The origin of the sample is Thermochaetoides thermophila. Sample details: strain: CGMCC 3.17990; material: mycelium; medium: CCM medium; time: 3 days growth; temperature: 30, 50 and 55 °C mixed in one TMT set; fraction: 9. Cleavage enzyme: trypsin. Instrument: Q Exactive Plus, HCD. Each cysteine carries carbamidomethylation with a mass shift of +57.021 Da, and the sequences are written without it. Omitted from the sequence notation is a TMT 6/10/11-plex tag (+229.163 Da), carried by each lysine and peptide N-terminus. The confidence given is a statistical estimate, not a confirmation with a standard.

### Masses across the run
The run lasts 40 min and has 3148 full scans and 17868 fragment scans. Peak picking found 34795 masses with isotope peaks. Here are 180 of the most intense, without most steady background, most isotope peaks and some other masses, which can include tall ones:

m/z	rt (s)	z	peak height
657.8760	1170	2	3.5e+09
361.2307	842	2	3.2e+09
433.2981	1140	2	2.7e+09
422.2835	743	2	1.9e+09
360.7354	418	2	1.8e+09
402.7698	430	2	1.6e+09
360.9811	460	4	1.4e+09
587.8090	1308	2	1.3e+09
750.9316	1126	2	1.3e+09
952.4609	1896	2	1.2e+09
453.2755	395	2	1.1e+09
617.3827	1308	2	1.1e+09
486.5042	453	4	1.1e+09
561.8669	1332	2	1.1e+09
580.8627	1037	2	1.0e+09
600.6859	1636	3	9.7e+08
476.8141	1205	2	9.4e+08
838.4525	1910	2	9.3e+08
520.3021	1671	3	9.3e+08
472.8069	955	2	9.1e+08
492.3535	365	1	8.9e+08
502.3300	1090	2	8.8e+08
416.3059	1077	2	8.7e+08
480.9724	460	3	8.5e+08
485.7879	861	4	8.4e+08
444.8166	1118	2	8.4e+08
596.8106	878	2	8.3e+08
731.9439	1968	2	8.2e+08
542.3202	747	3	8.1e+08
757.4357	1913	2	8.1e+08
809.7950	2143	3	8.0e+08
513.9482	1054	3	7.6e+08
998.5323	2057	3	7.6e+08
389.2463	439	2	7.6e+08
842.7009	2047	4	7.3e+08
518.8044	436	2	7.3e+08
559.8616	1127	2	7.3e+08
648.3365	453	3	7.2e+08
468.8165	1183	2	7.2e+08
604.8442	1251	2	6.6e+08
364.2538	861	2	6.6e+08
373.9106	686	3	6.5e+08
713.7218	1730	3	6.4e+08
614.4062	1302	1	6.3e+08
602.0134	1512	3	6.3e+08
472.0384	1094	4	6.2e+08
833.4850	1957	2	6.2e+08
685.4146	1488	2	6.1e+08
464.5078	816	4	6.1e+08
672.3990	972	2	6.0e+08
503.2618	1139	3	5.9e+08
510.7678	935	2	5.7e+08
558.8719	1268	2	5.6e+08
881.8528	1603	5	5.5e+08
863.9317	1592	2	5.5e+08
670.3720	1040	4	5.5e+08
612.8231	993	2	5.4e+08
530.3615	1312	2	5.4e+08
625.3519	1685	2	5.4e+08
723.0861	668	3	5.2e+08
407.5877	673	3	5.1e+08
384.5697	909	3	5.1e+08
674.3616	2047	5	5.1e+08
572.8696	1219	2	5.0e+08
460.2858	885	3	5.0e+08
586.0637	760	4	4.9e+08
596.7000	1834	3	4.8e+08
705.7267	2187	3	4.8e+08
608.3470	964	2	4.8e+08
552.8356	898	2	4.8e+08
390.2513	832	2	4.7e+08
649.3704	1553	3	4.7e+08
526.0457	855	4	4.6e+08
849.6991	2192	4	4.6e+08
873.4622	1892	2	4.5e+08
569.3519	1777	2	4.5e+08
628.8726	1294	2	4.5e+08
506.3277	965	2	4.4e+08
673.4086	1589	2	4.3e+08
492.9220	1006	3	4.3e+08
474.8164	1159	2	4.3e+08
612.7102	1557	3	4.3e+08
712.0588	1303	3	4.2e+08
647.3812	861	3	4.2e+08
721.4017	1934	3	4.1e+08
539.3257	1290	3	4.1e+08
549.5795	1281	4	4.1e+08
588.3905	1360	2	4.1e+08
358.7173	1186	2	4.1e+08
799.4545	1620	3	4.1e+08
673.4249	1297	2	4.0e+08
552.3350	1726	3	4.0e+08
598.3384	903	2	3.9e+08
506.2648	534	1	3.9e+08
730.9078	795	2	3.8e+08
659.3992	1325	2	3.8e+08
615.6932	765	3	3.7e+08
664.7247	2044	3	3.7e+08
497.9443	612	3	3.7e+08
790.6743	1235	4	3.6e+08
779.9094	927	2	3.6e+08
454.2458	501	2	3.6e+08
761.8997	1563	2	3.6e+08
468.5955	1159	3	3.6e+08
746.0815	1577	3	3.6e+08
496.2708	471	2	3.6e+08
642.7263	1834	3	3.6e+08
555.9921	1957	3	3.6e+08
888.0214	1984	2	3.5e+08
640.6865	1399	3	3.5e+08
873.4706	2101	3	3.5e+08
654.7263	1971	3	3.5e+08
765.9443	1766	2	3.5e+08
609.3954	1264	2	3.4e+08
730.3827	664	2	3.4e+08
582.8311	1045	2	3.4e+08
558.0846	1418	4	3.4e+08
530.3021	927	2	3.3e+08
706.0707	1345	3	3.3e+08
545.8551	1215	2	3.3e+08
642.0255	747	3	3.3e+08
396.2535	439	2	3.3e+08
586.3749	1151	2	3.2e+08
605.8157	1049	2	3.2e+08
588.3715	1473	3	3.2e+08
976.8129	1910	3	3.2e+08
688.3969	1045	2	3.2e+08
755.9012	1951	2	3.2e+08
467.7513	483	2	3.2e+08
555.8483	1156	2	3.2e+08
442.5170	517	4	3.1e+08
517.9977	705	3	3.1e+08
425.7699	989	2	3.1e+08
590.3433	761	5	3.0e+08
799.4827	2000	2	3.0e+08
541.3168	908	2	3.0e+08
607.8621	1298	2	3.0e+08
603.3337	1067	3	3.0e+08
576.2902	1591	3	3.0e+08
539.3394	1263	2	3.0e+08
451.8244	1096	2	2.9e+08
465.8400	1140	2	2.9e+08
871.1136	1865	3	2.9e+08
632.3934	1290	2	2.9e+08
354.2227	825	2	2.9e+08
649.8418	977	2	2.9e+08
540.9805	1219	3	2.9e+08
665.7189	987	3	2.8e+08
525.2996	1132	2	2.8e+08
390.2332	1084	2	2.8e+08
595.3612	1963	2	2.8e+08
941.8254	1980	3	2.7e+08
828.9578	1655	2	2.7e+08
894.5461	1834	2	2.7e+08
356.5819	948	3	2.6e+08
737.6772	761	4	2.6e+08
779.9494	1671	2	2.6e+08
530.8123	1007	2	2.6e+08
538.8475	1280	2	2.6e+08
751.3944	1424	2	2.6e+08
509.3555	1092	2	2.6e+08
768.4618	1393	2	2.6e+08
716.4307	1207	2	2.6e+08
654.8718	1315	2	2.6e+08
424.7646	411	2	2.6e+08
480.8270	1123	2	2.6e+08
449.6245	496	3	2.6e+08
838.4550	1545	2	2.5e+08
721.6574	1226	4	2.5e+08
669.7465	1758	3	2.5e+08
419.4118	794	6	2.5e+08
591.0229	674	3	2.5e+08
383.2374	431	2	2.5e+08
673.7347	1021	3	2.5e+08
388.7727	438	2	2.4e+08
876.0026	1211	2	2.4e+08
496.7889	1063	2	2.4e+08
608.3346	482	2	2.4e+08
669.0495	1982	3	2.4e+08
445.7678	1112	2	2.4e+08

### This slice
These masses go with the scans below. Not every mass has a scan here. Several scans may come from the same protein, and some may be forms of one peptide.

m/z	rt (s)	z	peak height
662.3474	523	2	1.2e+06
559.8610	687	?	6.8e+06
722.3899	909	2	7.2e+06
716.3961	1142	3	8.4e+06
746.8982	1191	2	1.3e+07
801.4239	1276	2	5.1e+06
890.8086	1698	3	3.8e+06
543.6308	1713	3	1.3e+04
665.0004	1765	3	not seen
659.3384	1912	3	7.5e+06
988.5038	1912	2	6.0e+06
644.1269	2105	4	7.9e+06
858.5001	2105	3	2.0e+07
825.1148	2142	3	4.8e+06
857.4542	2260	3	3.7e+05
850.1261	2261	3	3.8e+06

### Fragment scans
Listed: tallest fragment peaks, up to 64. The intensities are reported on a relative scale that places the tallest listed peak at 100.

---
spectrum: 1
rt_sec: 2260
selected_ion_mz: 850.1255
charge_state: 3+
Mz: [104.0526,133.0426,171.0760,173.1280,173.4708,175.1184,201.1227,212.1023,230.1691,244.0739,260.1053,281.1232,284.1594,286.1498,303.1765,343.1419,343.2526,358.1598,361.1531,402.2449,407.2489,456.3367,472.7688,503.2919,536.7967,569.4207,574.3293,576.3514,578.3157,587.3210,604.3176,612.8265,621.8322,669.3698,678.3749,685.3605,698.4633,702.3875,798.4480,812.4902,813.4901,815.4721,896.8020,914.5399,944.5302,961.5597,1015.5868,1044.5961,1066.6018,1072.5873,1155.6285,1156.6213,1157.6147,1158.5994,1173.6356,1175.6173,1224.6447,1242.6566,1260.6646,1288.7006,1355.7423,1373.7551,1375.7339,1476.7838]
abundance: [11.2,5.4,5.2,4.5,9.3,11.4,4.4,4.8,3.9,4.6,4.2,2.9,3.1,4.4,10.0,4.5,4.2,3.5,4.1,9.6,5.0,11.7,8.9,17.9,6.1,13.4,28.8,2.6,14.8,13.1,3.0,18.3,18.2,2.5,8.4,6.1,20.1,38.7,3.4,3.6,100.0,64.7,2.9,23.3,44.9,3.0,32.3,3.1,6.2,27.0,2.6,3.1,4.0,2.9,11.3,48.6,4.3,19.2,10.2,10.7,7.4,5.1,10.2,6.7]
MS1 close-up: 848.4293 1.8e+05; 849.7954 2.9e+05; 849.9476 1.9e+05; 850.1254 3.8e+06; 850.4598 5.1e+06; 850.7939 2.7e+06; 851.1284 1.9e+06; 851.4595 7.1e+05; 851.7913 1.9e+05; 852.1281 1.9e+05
Annotation: 175.1184 y1 +R, 303.1765 y2 +Q, 402.2449 y3 +V, 503.2919 y4 +T, 574.3293 y5 +A, 702.3875 y6 +Q, 815.4721 y7 +L, 914.5399 y8 +V, 1015.5868 y9 +T, 1175.6173 y10 +C, 1288.7006 y11 +L, 1375.7339 y12 +S, 1476.7838 y13 +T, 343.2526 b1 +L, 456.3367 b2 +I, 569.4207 b3 +L, 698.4633 b4 +E, 813.4901 b5 +D, 944.5302 b6 +M, 1072.5873 b7 +Q, 1173.6356 b8 +T, 1260.6646 b9 +S, 1373.7551 b10 +L, 286.1498 y2-NH3, 685.3605 y6-NH3, 798.4480 y7-NH3, 1157.6147 y10-H2O, 1158.5994 y10-NH3, 1155.6285 b8-H2O, 1242.6566 b9-H2O, 1355.7423 b10-H2O, 1044.5961 a7, 173.1280 internal-SL-CO, 201.1227 internal-SL, 260.1053 internal-MQ, 343.1419 internal-MQT-H2O, 358.1598 internal-LED, 361.1531 internal-MQT, 104.0526 imm. M, 133.0426 imm. C(cam), 230.1691 tag ion
Sequence: LILEDMQTSLCTVLQATVQR, probability 99%

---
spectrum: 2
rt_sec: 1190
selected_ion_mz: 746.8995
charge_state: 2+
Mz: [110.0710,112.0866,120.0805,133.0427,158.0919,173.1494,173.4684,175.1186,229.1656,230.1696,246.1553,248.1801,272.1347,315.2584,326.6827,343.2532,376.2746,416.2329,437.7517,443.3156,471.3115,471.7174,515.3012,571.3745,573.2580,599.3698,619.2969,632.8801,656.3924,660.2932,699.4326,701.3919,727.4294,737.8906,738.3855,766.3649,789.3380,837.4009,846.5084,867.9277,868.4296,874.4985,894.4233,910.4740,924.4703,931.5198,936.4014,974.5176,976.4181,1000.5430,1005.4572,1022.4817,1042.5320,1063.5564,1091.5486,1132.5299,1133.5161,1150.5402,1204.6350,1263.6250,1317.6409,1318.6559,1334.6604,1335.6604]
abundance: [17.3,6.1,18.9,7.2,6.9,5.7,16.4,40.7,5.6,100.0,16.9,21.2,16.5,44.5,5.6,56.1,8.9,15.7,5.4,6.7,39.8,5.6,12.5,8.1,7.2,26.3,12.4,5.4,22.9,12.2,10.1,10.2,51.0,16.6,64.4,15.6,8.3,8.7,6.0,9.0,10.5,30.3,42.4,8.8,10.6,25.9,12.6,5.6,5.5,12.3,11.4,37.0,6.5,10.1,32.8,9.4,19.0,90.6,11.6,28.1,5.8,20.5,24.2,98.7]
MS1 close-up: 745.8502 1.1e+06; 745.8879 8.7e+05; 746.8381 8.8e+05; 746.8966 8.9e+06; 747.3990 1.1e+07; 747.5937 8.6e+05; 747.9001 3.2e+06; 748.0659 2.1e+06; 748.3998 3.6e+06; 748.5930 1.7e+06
Annotation: 175.1186 y1 +R, 619.2969 y5, 766.3649 y6 +F, 837.4009 y7 +A, 894.4233 y8 +G, 1022.4817 y9 +Q, 1150.5402 y10 +Q, 343.2532 b1 +I, 471.3115 b2 +Q, 599.3698 b3 +Q, 656.3924 b4 +G, 727.4294 b5 +A, 874.4985 b6 +F, 931.5198 b7 +G, 1091.5486 b8 +C, 1204.6350 b9 +L, 158.0919 y1-NH3, 272.1347 y2-NH3, 1005.4572 y9-NH3, 1133.5161 y10-NH3, 315.2584 a1, 443.3156 a2, 571.3745 a3, 699.4326 a5, 1063.5564 a8, 737.8906 prec-H2O(2+), 738.3855 prec-NH3(2+), 112.0866 imm. R-NH3, 120.0805 imm. F, 133.0427 imm. C(cam), 230.1696 tag ion
Sequence: IQQGAFGCLNR, probability 99%

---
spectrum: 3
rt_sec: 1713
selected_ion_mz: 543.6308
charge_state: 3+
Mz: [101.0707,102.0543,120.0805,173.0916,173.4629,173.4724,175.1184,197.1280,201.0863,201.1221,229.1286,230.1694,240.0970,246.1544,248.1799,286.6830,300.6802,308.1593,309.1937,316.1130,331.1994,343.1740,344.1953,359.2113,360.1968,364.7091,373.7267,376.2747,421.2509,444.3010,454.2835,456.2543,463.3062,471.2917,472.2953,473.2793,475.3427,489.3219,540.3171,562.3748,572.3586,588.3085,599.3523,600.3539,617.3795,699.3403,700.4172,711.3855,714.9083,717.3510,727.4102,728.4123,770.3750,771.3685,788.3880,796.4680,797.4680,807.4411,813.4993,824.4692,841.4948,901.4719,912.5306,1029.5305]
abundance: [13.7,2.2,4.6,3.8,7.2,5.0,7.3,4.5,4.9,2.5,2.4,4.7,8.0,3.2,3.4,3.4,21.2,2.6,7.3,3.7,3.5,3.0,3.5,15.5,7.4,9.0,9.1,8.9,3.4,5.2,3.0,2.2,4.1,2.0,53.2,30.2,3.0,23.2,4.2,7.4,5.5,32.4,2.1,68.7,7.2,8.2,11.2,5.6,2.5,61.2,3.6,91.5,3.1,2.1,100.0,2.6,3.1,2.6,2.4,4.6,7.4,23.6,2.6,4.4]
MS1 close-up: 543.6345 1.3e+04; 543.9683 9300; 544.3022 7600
Annotation: 175.1184 y1 +R, 246.1544 y2 +A, 360.1968 y3 +N, 473.2793 y4 +L, 588.3085 y5 +D, 717.3510 y6 +E, 788.3880 y7 +A, 901.4719 y8 +L, 1029.5305 y9 +Q, 359.2113 b1 +E, 472.2953 b2 +L, 600.3539 b3 +Q, 728.4123 b4 +Q, 841.4948 b5 +L, 912.5306 b6 +A, 229.1286 y2-NH3, 343.1740 y3-NH3, 456.2543 y4-NH3, 699.3403 y6-H2O, 770.3750 y7-H2O, 771.3685 y7-NH3, 454.2835 b2-H2O, 711.3855 b4-NH3, 824.4692 b5-NH3, 444.3010 a2, 572.3586 a3, 700.4172 a4, 813.4993 a5, 173.0916 internal-AE-CO, 201.0863 internal-AE, 316.1130 internal-AED, 101.0707 imm. Q, 102.0543 imm. E, 230.1694 tag ion
Sequence: ELQQLAEDLNAR, probability 99%

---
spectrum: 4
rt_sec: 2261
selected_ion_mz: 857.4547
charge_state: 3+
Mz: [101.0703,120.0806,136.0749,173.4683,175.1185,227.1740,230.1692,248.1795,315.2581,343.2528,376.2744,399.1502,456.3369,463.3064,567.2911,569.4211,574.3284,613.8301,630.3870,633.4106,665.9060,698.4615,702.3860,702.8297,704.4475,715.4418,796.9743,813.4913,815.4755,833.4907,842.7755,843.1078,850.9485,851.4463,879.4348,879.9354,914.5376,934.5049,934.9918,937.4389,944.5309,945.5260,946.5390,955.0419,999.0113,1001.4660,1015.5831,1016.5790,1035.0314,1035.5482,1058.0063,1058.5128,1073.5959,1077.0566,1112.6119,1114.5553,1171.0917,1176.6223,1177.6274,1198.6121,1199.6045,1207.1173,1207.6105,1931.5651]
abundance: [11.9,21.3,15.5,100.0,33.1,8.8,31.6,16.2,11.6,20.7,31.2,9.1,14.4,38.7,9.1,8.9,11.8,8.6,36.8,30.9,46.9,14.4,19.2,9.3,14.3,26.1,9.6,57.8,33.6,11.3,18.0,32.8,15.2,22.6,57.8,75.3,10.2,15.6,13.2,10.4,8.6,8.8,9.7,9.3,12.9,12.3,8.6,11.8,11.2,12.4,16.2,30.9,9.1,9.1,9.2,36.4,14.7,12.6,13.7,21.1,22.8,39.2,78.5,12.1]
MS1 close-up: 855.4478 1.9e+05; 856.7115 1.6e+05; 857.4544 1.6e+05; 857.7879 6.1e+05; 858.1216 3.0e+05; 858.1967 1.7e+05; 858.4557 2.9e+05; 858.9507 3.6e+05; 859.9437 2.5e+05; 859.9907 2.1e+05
Annotation: none
Sequence: none found

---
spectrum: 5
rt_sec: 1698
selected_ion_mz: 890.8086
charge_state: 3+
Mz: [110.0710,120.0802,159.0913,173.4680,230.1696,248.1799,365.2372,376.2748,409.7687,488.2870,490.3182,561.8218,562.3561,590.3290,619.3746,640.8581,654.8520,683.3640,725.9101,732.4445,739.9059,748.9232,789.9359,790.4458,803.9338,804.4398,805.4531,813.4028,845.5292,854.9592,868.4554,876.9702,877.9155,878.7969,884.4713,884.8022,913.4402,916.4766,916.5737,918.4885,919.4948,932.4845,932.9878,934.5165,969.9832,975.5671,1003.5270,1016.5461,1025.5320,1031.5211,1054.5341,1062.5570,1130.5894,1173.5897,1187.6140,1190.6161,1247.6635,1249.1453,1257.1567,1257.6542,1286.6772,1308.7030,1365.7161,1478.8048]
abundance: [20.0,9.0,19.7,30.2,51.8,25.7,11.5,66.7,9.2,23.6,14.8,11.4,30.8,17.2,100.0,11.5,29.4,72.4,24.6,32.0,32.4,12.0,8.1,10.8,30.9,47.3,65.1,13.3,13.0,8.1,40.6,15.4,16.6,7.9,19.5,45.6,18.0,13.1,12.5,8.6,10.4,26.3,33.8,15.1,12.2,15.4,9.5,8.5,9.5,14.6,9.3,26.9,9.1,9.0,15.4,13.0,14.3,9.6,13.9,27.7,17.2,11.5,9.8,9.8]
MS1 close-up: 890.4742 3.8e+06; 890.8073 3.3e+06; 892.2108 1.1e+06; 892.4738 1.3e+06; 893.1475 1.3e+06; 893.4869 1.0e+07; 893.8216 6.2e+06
Annotation: none
Sequence: no reliable match

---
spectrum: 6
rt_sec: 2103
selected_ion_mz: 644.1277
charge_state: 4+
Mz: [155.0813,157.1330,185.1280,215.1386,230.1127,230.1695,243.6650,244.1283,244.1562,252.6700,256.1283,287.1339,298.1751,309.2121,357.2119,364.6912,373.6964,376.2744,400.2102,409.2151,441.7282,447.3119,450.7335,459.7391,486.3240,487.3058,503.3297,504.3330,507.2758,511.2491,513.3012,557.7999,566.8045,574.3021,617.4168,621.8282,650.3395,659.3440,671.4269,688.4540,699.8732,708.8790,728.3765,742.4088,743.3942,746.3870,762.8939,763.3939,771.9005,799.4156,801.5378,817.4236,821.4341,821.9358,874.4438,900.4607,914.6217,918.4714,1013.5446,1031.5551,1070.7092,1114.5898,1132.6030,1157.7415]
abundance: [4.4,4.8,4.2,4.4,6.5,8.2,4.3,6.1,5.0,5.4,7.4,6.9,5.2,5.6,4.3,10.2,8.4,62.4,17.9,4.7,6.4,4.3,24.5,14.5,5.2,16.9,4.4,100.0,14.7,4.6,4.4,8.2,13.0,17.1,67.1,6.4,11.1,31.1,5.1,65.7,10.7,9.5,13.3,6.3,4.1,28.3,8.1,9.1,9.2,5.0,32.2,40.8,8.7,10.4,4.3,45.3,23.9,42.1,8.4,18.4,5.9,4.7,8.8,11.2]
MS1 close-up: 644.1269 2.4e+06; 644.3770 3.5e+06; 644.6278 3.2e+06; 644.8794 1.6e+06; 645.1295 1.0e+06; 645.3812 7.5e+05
Annotation: 376.2744 y1 +K, 504.3330 y2 +Q, 252.6700 y2(2+), 617.4168 y3 +L, 309.2121 y3(2+), 688.4540 y4 +A, 801.5378 y5 +L, 914.6217 y6 +L, 1070.7092 y8 +GV, 1157.7415 y9 +S, 574.3021 b3 +NTE, 746.3870 b5 +AT, 817.4236 b6 +A, 918.4714 b7 +T, 1031.5551 b8 +L, 1132.6030 b9 +T, 486.3240 y2-H2O, 487.3058 y2-NH3, 244.1562 y2-NH3(2+), 671.4269 y4-NH3, 728.3765 b5-H2O, 799.4156 b6-H2O, 900.4607 b7-H2O, 1013.5446 b8-H2O, 1114.5898 b9-H2O, 157.1330 internal-LA-CO, 185.1280 internal-LA, 215.1386 internal-TL, 230.1127 internal-TQ, 244.1283 internal-ATA, 287.1339 internal-TQG, 357.2119 internal-SGVL, 230.1695 tag ion
Sequence: NTEATATLTQGVSGVLLALQK, probability 99%

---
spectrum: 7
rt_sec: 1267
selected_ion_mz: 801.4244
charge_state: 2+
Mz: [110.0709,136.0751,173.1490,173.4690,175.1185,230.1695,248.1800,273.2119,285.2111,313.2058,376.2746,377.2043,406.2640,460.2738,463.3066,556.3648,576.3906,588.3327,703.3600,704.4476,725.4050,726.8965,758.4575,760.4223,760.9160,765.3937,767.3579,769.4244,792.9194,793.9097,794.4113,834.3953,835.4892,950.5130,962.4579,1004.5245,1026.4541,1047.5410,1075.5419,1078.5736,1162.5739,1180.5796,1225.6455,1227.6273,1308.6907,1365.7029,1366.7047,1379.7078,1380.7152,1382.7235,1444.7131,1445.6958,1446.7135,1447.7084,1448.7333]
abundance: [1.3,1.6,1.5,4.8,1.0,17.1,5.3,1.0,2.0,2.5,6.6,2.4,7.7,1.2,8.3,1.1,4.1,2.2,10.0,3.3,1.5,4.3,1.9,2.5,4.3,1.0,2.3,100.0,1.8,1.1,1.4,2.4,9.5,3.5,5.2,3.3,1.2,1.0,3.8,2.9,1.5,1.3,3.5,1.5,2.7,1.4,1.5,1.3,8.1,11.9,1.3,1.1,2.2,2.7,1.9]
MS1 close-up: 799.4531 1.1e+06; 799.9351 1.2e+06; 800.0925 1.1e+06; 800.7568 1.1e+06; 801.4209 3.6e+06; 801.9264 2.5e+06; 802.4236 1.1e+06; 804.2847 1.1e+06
Annotation: 376.2746 y1 +K, 463.3066 y2 +S, 576.3906 y3 +I, 704.4476 y4 +Q, 835.4892 y5 +M, 950.5130 y6 +D, 1078.5736 y7 +Q, 1225.6455 y8 +F, 377.2043 b1 +M(ox), 767.3579 b4 +FQD, 1026.4541 b6 +MQ, 460.2738 b2-CH4SO, 588.3327 b3-CH4SO, 703.3600 b4-CH4SO, 834.3953 b5-CH4SO, 962.4579 b6-CH4SO, 1075.5419 b7-CH4SO, 1162.5739 b8-CH4SO, 769.4244 prec-CH4SO(2+), 230.1695 tag ion
Sequence: M(ox)FQDMQISK, probability 99%

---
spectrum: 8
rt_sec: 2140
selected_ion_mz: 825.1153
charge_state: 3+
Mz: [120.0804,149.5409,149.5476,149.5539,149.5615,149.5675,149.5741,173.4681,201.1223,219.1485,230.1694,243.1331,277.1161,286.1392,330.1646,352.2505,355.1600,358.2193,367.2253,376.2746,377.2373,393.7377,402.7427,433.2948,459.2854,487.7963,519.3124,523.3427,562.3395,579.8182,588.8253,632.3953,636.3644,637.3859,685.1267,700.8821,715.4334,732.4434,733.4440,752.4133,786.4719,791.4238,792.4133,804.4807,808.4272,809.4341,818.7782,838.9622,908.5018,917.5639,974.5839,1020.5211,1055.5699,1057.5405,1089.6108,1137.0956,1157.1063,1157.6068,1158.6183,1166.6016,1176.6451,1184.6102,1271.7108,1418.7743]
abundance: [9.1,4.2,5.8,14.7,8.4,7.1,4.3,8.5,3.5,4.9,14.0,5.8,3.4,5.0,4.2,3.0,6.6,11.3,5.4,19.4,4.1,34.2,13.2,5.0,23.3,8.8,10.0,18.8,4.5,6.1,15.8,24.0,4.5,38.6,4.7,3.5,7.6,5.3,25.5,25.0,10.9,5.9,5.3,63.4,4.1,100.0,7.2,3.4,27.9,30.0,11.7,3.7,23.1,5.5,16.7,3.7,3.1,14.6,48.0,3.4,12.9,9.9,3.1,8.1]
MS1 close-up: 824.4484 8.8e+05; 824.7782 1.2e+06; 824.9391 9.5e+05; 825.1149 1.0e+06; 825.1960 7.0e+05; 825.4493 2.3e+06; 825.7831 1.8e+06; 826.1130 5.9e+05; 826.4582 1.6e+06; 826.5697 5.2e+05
Annotation: 376.2746 y1 +K, 523.3427 y2 +F, 637.3859 y3 +N, 752.4133 y4 +N(deam), 809.4341 y5 +G, 908.5018 y6 +V, 1055.5699 y7 +F, 1184.6102 y8 +E, 377.2373 b1 +F, 519.3124 b3 +AA, 632.3953 b4 +I, 733.4440 b5 +T, 804.4807 b6 +A, 917.5639 b7 +L, 974.5839 b8 +G, 1089.6108 b9 +D, 1176.6451 b10 +S, 1418.7743 b12 +LE, 792.4133 y5-NH3, 1166.6016 y8-H2O, 715.4334 b5-H2O, 786.4719 b6-H2O, 1271.7108 b11-H2O, 201.1223 internal-SL, 243.1331 internal-LE, 277.1161 internal-EF, 286.1392 internal-LGD, 330.1646 internal-SLE, 120.0804 imm. F, 230.1694 tag ion
Sequence: FAAITALGDSLEFVGN(deam)NFK, probability 95%

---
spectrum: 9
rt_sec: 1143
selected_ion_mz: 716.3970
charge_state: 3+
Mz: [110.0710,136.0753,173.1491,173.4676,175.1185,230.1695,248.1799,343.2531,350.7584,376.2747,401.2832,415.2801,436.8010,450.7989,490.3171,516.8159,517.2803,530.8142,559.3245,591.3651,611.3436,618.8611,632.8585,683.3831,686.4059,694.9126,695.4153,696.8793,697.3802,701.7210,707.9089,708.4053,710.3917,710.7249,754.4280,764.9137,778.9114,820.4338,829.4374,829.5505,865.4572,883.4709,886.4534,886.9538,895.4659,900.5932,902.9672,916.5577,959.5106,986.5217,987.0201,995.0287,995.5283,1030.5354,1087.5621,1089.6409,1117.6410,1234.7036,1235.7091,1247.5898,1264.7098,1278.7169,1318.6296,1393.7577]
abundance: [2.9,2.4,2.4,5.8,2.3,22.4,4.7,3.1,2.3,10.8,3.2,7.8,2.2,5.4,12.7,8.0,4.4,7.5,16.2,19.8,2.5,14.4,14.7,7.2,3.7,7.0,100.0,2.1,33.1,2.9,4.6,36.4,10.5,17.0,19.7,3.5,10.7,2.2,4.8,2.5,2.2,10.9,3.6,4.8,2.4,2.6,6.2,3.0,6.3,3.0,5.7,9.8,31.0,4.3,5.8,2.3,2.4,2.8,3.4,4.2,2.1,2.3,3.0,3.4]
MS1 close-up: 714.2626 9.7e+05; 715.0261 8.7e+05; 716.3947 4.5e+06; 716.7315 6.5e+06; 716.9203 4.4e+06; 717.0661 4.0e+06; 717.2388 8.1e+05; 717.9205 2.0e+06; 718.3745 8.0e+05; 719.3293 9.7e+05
Annotation: 376.2747 y1 +K, 490.3171 y2 +N, 591.3651 y3 +T, 754.4280 y4 +Y, 883.4709 y5 +E, 1030.5354 y6 +F, 1087.5621 y7 +G, 1247.5898 y8 +C, 1318.6296 y9 +A, 902.9672 y11(2+) +KE, 343.2531 b1 +L, 350.7584 b2(2+) +K, 829.5505 b3 +E, 415.2801 b3(2+), 900.5932 b4 +A, 450.7989 b4(2+), 530.8142 b5(2+) +C, 1117.6410 b6 +G, 559.3245 b6(2+), 1264.7098 b7 +F, 632.8585 b7(2+), 1393.7577 b8 +E, 697.3802 b8(2+), 778.9114 b9(2+) +Y, 829.4374 b10(2+) +T, 886.4534 b11(2+) +N, 865.4572 y5-H2O, 820.4338 b10-H2O(2+), 1089.6409 a6, 710.3917 prec-H2O(3+), 710.7249 prec-NH3(3+), 136.0753 imm. Y, 230.1695 tag ion, 886.9538 b11(2+) iso1
Sequence: LKEACGFEYTNK, probability 99%

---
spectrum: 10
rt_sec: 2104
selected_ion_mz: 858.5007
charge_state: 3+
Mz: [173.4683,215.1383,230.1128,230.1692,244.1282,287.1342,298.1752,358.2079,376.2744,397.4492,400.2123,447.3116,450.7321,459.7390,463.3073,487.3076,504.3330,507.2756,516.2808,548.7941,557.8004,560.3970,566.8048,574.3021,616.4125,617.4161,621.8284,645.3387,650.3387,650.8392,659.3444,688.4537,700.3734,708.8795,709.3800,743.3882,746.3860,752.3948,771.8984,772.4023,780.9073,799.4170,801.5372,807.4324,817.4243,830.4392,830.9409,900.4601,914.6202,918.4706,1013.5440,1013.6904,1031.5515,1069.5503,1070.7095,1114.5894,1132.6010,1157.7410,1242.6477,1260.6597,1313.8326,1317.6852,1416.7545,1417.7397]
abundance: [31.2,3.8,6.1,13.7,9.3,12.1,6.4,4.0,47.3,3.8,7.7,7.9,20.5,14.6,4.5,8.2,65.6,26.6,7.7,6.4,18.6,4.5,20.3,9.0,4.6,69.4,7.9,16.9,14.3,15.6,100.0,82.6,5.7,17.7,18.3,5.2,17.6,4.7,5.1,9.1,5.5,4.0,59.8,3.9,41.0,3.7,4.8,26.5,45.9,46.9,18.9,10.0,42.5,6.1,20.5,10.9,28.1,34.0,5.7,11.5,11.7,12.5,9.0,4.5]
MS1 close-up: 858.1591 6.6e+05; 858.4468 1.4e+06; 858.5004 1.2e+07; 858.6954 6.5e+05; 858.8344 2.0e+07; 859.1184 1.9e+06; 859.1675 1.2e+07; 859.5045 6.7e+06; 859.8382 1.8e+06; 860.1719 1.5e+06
Same neutral mass as scan 6, at another charge and at about the same time. The peaks in common include that scan's y1, y2, y3, y4, y5, y6, y8 and y9.
Annotation: 376.2744 y1 +K, 504.3330 y2 +Q, 617.4161 y3 +L, 688.4537 y4 +A, 801.5372 y5 +L, 914.6202 y6 +L, 1013.6904 y7 +V, 1070.7095 y8 +G, 1157.7410 y9 +S, 1313.8326 y11 +GV, 574.3021 b3 +NTE, 645.3387 b4 +A, 746.3860 b5 +T, 817.4243 b6 +A, 918.4706 b7 +T, 1031.5515 b8 +L, 1132.6010 b9 +T, 1260.6597 b10 +Q, 1317.6852 b11 +G, 1416.7545 b12 +V, 487.3076 y2-NH3, 799.4170 b6-H2O, 900.4601 b7-H2O, 1013.5440 b8-H2O, 1114.5894 b9-H2O, 1242.6477 b10-H2O, 215.1383 internal-TL, 230.1128 internal-TQ, 244.1282 internal-ATA, 287.1342 internal-TQG, 230.1692 tag ion
Sequence: NTEATATLTQGVSGVLLALQK, probability 99%

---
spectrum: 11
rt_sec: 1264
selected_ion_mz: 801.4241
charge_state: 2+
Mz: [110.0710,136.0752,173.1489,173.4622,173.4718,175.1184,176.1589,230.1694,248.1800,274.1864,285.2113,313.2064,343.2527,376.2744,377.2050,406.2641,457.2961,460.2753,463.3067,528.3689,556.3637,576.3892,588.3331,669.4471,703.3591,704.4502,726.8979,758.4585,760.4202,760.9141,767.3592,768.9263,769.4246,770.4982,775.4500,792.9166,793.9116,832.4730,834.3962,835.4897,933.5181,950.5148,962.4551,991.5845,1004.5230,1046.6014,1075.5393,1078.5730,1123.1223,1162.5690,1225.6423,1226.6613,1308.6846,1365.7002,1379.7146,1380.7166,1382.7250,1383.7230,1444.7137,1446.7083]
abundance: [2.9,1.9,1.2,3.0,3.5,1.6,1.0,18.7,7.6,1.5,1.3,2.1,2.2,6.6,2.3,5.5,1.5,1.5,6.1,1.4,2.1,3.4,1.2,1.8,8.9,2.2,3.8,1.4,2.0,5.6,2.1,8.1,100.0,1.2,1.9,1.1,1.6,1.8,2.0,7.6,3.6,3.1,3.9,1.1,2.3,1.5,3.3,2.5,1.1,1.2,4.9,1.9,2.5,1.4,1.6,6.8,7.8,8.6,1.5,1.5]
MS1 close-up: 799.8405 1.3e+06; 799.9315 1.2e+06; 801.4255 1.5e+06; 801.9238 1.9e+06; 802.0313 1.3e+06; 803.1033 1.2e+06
The same precursor as scan 7 and at about the same time. Shared peaks include scan 7's y1, y2, y3, y4, y5, y6, y7 and y8.
Annotation: 376.2744 y1 +K, 463.3067 y2 +S, 576.3892 y3 +I, 704.4502 y4 +Q, 835.4897 y5 +M, 950.5148 y6 +D, 1078.5730 y7 +Q, 1225.6423 y8 +F, 377.2050 b1 +M(ox), 767.3592 b4 +FQD, 460.2753 b2-CH4SO, 588.3331 b3-CH4SO, 703.3591 b4-CH4SO, 834.3962 b5-CH4SO, 962.4551 b6-CH4SO, 1075.5393 b7-CH4SO, 1162.5690 b8-CH4SO, 769.4246 prec-CH4SO(2+), 792.9166 prec-NH3(2+), 230.1694 tag ion
Sequence: M(ox)FQDMQISK, probability 90%

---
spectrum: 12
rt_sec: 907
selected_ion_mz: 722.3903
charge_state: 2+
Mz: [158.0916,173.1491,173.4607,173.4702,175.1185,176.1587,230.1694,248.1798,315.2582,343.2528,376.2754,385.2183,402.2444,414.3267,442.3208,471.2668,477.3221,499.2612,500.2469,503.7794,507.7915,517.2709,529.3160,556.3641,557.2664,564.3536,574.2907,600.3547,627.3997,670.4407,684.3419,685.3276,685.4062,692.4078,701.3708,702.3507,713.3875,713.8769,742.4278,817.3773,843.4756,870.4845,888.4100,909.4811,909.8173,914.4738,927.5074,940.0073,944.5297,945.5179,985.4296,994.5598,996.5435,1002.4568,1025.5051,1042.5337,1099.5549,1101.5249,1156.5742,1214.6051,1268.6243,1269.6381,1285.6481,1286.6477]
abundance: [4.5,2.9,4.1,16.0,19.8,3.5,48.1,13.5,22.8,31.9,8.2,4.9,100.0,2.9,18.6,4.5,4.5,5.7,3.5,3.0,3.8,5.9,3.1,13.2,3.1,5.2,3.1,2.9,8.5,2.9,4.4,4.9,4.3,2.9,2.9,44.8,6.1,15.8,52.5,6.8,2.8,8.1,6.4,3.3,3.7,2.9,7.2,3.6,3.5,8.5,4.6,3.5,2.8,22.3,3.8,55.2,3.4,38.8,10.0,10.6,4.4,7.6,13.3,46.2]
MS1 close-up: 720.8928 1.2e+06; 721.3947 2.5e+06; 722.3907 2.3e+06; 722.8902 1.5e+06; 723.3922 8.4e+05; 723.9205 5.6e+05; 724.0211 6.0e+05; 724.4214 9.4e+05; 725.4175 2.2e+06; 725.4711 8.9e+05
Annotation: 175.1185 y1 +R, 402.2444 y4 +GGL, 517.2709 y5 +N(deam), 574.2907 y6 +G, 702.3507 y7 +Q, 817.3773 y8 +D, 888.4100 y9 +A, 1002.4568 y10 +N, 1101.5249 y11 +V, 343.2528 b1 +I, 442.3208 b2 +V, 556.3641 b3 +N, 627.3997 b4 +A, 742.4278 b5 +D, 870.4845 b6 +Q, 927.5074 b7 +G, 1042.5337 b8 +N(deam), 1099.5549 b9 +G, 1156.5742 b10 +G, 158.0916 y1-NH3, 385.2183 y4-NH3, 500.2469 y5-NH3, 557.2664 y6-NH3, 685.3276 y7-NH3, 985.4296 y10-NH3, 1025.5051 b8-NH3, 315.2582 a1, 414.3267 a2, 713.3875 prec-H2O(2+), 713.8769 prec-NH3(2+), 230.1694 tag ion
Sequence: IVNADQGN(deam)GGLR, probability 99%

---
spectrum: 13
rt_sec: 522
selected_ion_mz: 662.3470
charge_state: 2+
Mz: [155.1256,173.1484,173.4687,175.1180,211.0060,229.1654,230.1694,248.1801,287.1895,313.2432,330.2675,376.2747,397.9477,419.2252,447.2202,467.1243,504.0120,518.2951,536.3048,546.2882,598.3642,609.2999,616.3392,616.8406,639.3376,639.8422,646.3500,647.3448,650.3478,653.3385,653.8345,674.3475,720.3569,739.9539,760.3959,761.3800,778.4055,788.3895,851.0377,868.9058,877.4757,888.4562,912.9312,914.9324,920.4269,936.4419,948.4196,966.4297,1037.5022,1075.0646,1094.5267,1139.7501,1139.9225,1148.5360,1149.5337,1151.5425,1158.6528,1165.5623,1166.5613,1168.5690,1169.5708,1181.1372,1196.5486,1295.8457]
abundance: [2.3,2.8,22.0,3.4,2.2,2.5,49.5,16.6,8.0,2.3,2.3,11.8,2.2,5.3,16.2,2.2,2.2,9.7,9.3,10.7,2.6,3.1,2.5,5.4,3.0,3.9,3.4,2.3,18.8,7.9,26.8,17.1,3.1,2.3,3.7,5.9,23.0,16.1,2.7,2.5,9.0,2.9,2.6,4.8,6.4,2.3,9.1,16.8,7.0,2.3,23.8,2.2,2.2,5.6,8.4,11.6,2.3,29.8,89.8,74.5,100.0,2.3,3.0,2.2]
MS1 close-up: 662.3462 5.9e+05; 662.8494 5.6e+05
Annotation: 376.2747 y1 +K, 536.3048 y2 +C, 650.3478 y3 +N, 778.4055 y4 +Q, 877.4757 y5 +V, 1037.5022 y6 +C, 287.1895 b1 +G, 447.2202 b2 +C, 546.2882 b3 +V, 674.3475 b4 +Q, 788.3895 b5 +N, 948.4196 b6 +C, 760.3959 y4-H2O, 761.3800 y4-NH3, 419.2252 a2, 518.2951 a3, 646.3500 a4, 920.4269 a6, 653.3385 prec-H2O(2+), 653.8345 prec-NH3(2+), 230.1694 tag ion
Sequence: GCVQNCK, probability 99%

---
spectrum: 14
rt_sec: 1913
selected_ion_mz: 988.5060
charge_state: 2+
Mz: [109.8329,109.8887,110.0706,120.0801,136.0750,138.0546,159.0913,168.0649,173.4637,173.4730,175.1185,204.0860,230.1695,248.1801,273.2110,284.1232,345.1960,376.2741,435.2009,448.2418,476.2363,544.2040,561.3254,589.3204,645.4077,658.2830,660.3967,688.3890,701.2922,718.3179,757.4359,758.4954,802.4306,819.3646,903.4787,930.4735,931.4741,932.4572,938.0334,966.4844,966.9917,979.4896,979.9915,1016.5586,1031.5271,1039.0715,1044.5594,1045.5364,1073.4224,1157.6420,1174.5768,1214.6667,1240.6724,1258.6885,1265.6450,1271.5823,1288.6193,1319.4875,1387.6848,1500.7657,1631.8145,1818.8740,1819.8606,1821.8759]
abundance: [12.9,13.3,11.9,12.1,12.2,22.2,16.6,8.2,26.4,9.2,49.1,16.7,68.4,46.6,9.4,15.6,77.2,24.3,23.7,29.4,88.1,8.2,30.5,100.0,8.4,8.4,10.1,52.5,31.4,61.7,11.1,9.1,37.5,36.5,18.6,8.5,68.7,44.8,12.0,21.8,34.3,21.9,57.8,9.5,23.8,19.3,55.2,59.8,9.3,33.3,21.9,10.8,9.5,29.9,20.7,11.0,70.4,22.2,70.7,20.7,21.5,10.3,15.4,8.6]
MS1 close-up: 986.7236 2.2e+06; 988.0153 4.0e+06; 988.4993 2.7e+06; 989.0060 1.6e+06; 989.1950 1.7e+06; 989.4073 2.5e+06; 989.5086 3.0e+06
Annotation: 175.1185 y1 +R, 435.2009 y3 +ME, 718.3179 y6 +PGE, 819.3646 y7 +T, 932.4572 y8 +L, 1045.5364 y9 +L, 1174.5768 y10 +E, 1288.6193 y11 +N, 1387.6848 y12 +V, 1500.7657 y13 +I, 1631.8145 y14 +M, 345.1960 b1 +D, 476.2363 b2 +M, 589.3204 b3 +I, 688.3890 b4 +V, 802.4306 b5 +N, 931.4741 b6 +E, 1044.5594 b7 +L, 1157.6420 b8 +L, 1258.6885 b9 +T, 701.2922 y6-NH3, 1271.5823 y11-NH3, 1240.6724 b9-H2O, 448.2418 a2, 561.3254 a3, 660.3967 a4, 903.4787 a6, 1016.5586 a7, 979.4896 prec-H2O(2+), 979.9915 prec-NH3(2+), 284.1232 internal-PGE, 544.2040 internal-PGEME, 230.1695 tag ion
Sequence: DMIVNELLTPGEMER, probability 99%

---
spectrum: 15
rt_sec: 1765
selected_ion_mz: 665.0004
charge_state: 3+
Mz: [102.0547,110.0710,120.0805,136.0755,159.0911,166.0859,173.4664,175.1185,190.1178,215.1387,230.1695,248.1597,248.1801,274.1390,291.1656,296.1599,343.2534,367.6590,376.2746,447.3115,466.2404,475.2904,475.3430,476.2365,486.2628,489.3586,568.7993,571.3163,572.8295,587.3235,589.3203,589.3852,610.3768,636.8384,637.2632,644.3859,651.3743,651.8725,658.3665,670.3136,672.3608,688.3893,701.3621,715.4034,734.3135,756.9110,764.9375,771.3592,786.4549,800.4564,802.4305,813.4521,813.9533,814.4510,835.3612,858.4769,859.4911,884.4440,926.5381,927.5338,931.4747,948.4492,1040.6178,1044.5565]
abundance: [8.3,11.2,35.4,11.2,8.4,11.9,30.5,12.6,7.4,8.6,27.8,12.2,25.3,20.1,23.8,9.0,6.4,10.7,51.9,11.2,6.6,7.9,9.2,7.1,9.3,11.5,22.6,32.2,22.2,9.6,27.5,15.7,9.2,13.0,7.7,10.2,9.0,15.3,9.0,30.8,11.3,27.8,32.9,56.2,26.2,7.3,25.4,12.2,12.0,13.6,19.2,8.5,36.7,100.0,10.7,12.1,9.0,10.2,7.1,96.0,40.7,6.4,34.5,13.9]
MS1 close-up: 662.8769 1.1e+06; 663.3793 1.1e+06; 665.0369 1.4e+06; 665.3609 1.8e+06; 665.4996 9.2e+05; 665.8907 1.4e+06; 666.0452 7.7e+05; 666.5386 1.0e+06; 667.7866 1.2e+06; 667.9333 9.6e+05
Annotation: 175.1185 y1 +R, 637.2632 y5, 734.3135 y6 +P, 367.6590 y6(2+), 835.3612 y7 +T, 948.4492 y8 +L, 476.2365 b2 +DM, 589.3203 b3 +I, 688.3893 b4 +V, 802.4305 b5 +N, 931.4747 b6 +E, 1044.5565 b7 +L, 670.3136 y6-CH4SO, 771.3592 y7-CH4SO, 884.4440 y8-CH4SO, 102.0547 imm. E, 230.1695 tag ion
Sequence: DMIVNELLTPGEM(ox)ER picked at isotope +1, probability 99%

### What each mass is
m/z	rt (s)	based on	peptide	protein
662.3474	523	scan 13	GCVQNCK	Palmitoyltransferase (G0S400)
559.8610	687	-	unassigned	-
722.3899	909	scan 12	IVNADQGN(deam)GGLR	Alpha,alpha-trehalose phosphate synthase subunit-like protein (G0SC30)
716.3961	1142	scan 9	LKEACGFEYTNK	Cullin-1 (G0S3W8)
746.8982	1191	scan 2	IQQGAFGCLNR	Importin-95 (G0S143)
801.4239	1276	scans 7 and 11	M(ox)FQDMQISK	Cullin-1 (G0S3W8)
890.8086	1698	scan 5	unassigned	-
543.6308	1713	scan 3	ELQQLAEDLNAR	Pumilio domain-containing protein (G0RZ87)
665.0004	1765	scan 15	DMIVNELLTPGEM(ox)ER picked at isotope +1	Pumilio domain-containing protein (G0RZ87)
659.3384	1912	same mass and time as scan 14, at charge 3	DMIVNELLTPGEMER	Pumilio domain-containing protein (G0RZ87)
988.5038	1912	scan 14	DMIVNELLTPGEMER	Pumilio domain-containing protein (G0RZ87)
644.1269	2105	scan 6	NTEATATLTQGVSGVLLALQK	Alpha,alpha-trehalose phosphate synthase subunit-like protein (G0SC30)
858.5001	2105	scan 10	NTEATATLTQGVSGVLLALQK	Alpha,alpha-trehalose phosphate synthase subunit-like protein (G0SC30)
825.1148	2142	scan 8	FAAITALGDSLEFVGN(deam)NFK	Importin-95 (G0S143)
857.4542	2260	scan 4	unassigned	-
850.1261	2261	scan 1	LILEDMQTSLCTVLQATVQR	Importin-95 (G0S143)

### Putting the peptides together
- Scans 1, 2 and 8: 3 peptides of Importin-95 (CTHT_0012280, G0S143, Chaetomium thermophilum). These scans cover residues 199-217, 240-250 and 572-591 of its 877 residues.
- Scans 3, 14 and 15: 2 peptides of Pumilio domain-containing protein (CTHT_0002090, G0RZ87, Chaetomium thermophilum). These scans cover residues 104-115 and 841-855 of its 1033 residues.
- Scans 6, 10 and 12: 2 peptides of Alpha,alpha-trehalose phosphate synthase subunit-like protein (CTHT_0055710, G0SC30, Chaetomium thermophilum). These scans cover residues 160-171 and 880-900 of its 905 residues.
- Scans 7, 9 and 11: 2 peptides of Cullin-1 (CTHT_0039150, G0S3W8, Chaetomium thermophilum). These scans cover residues 484-495 and 499-507 of its 765 residues.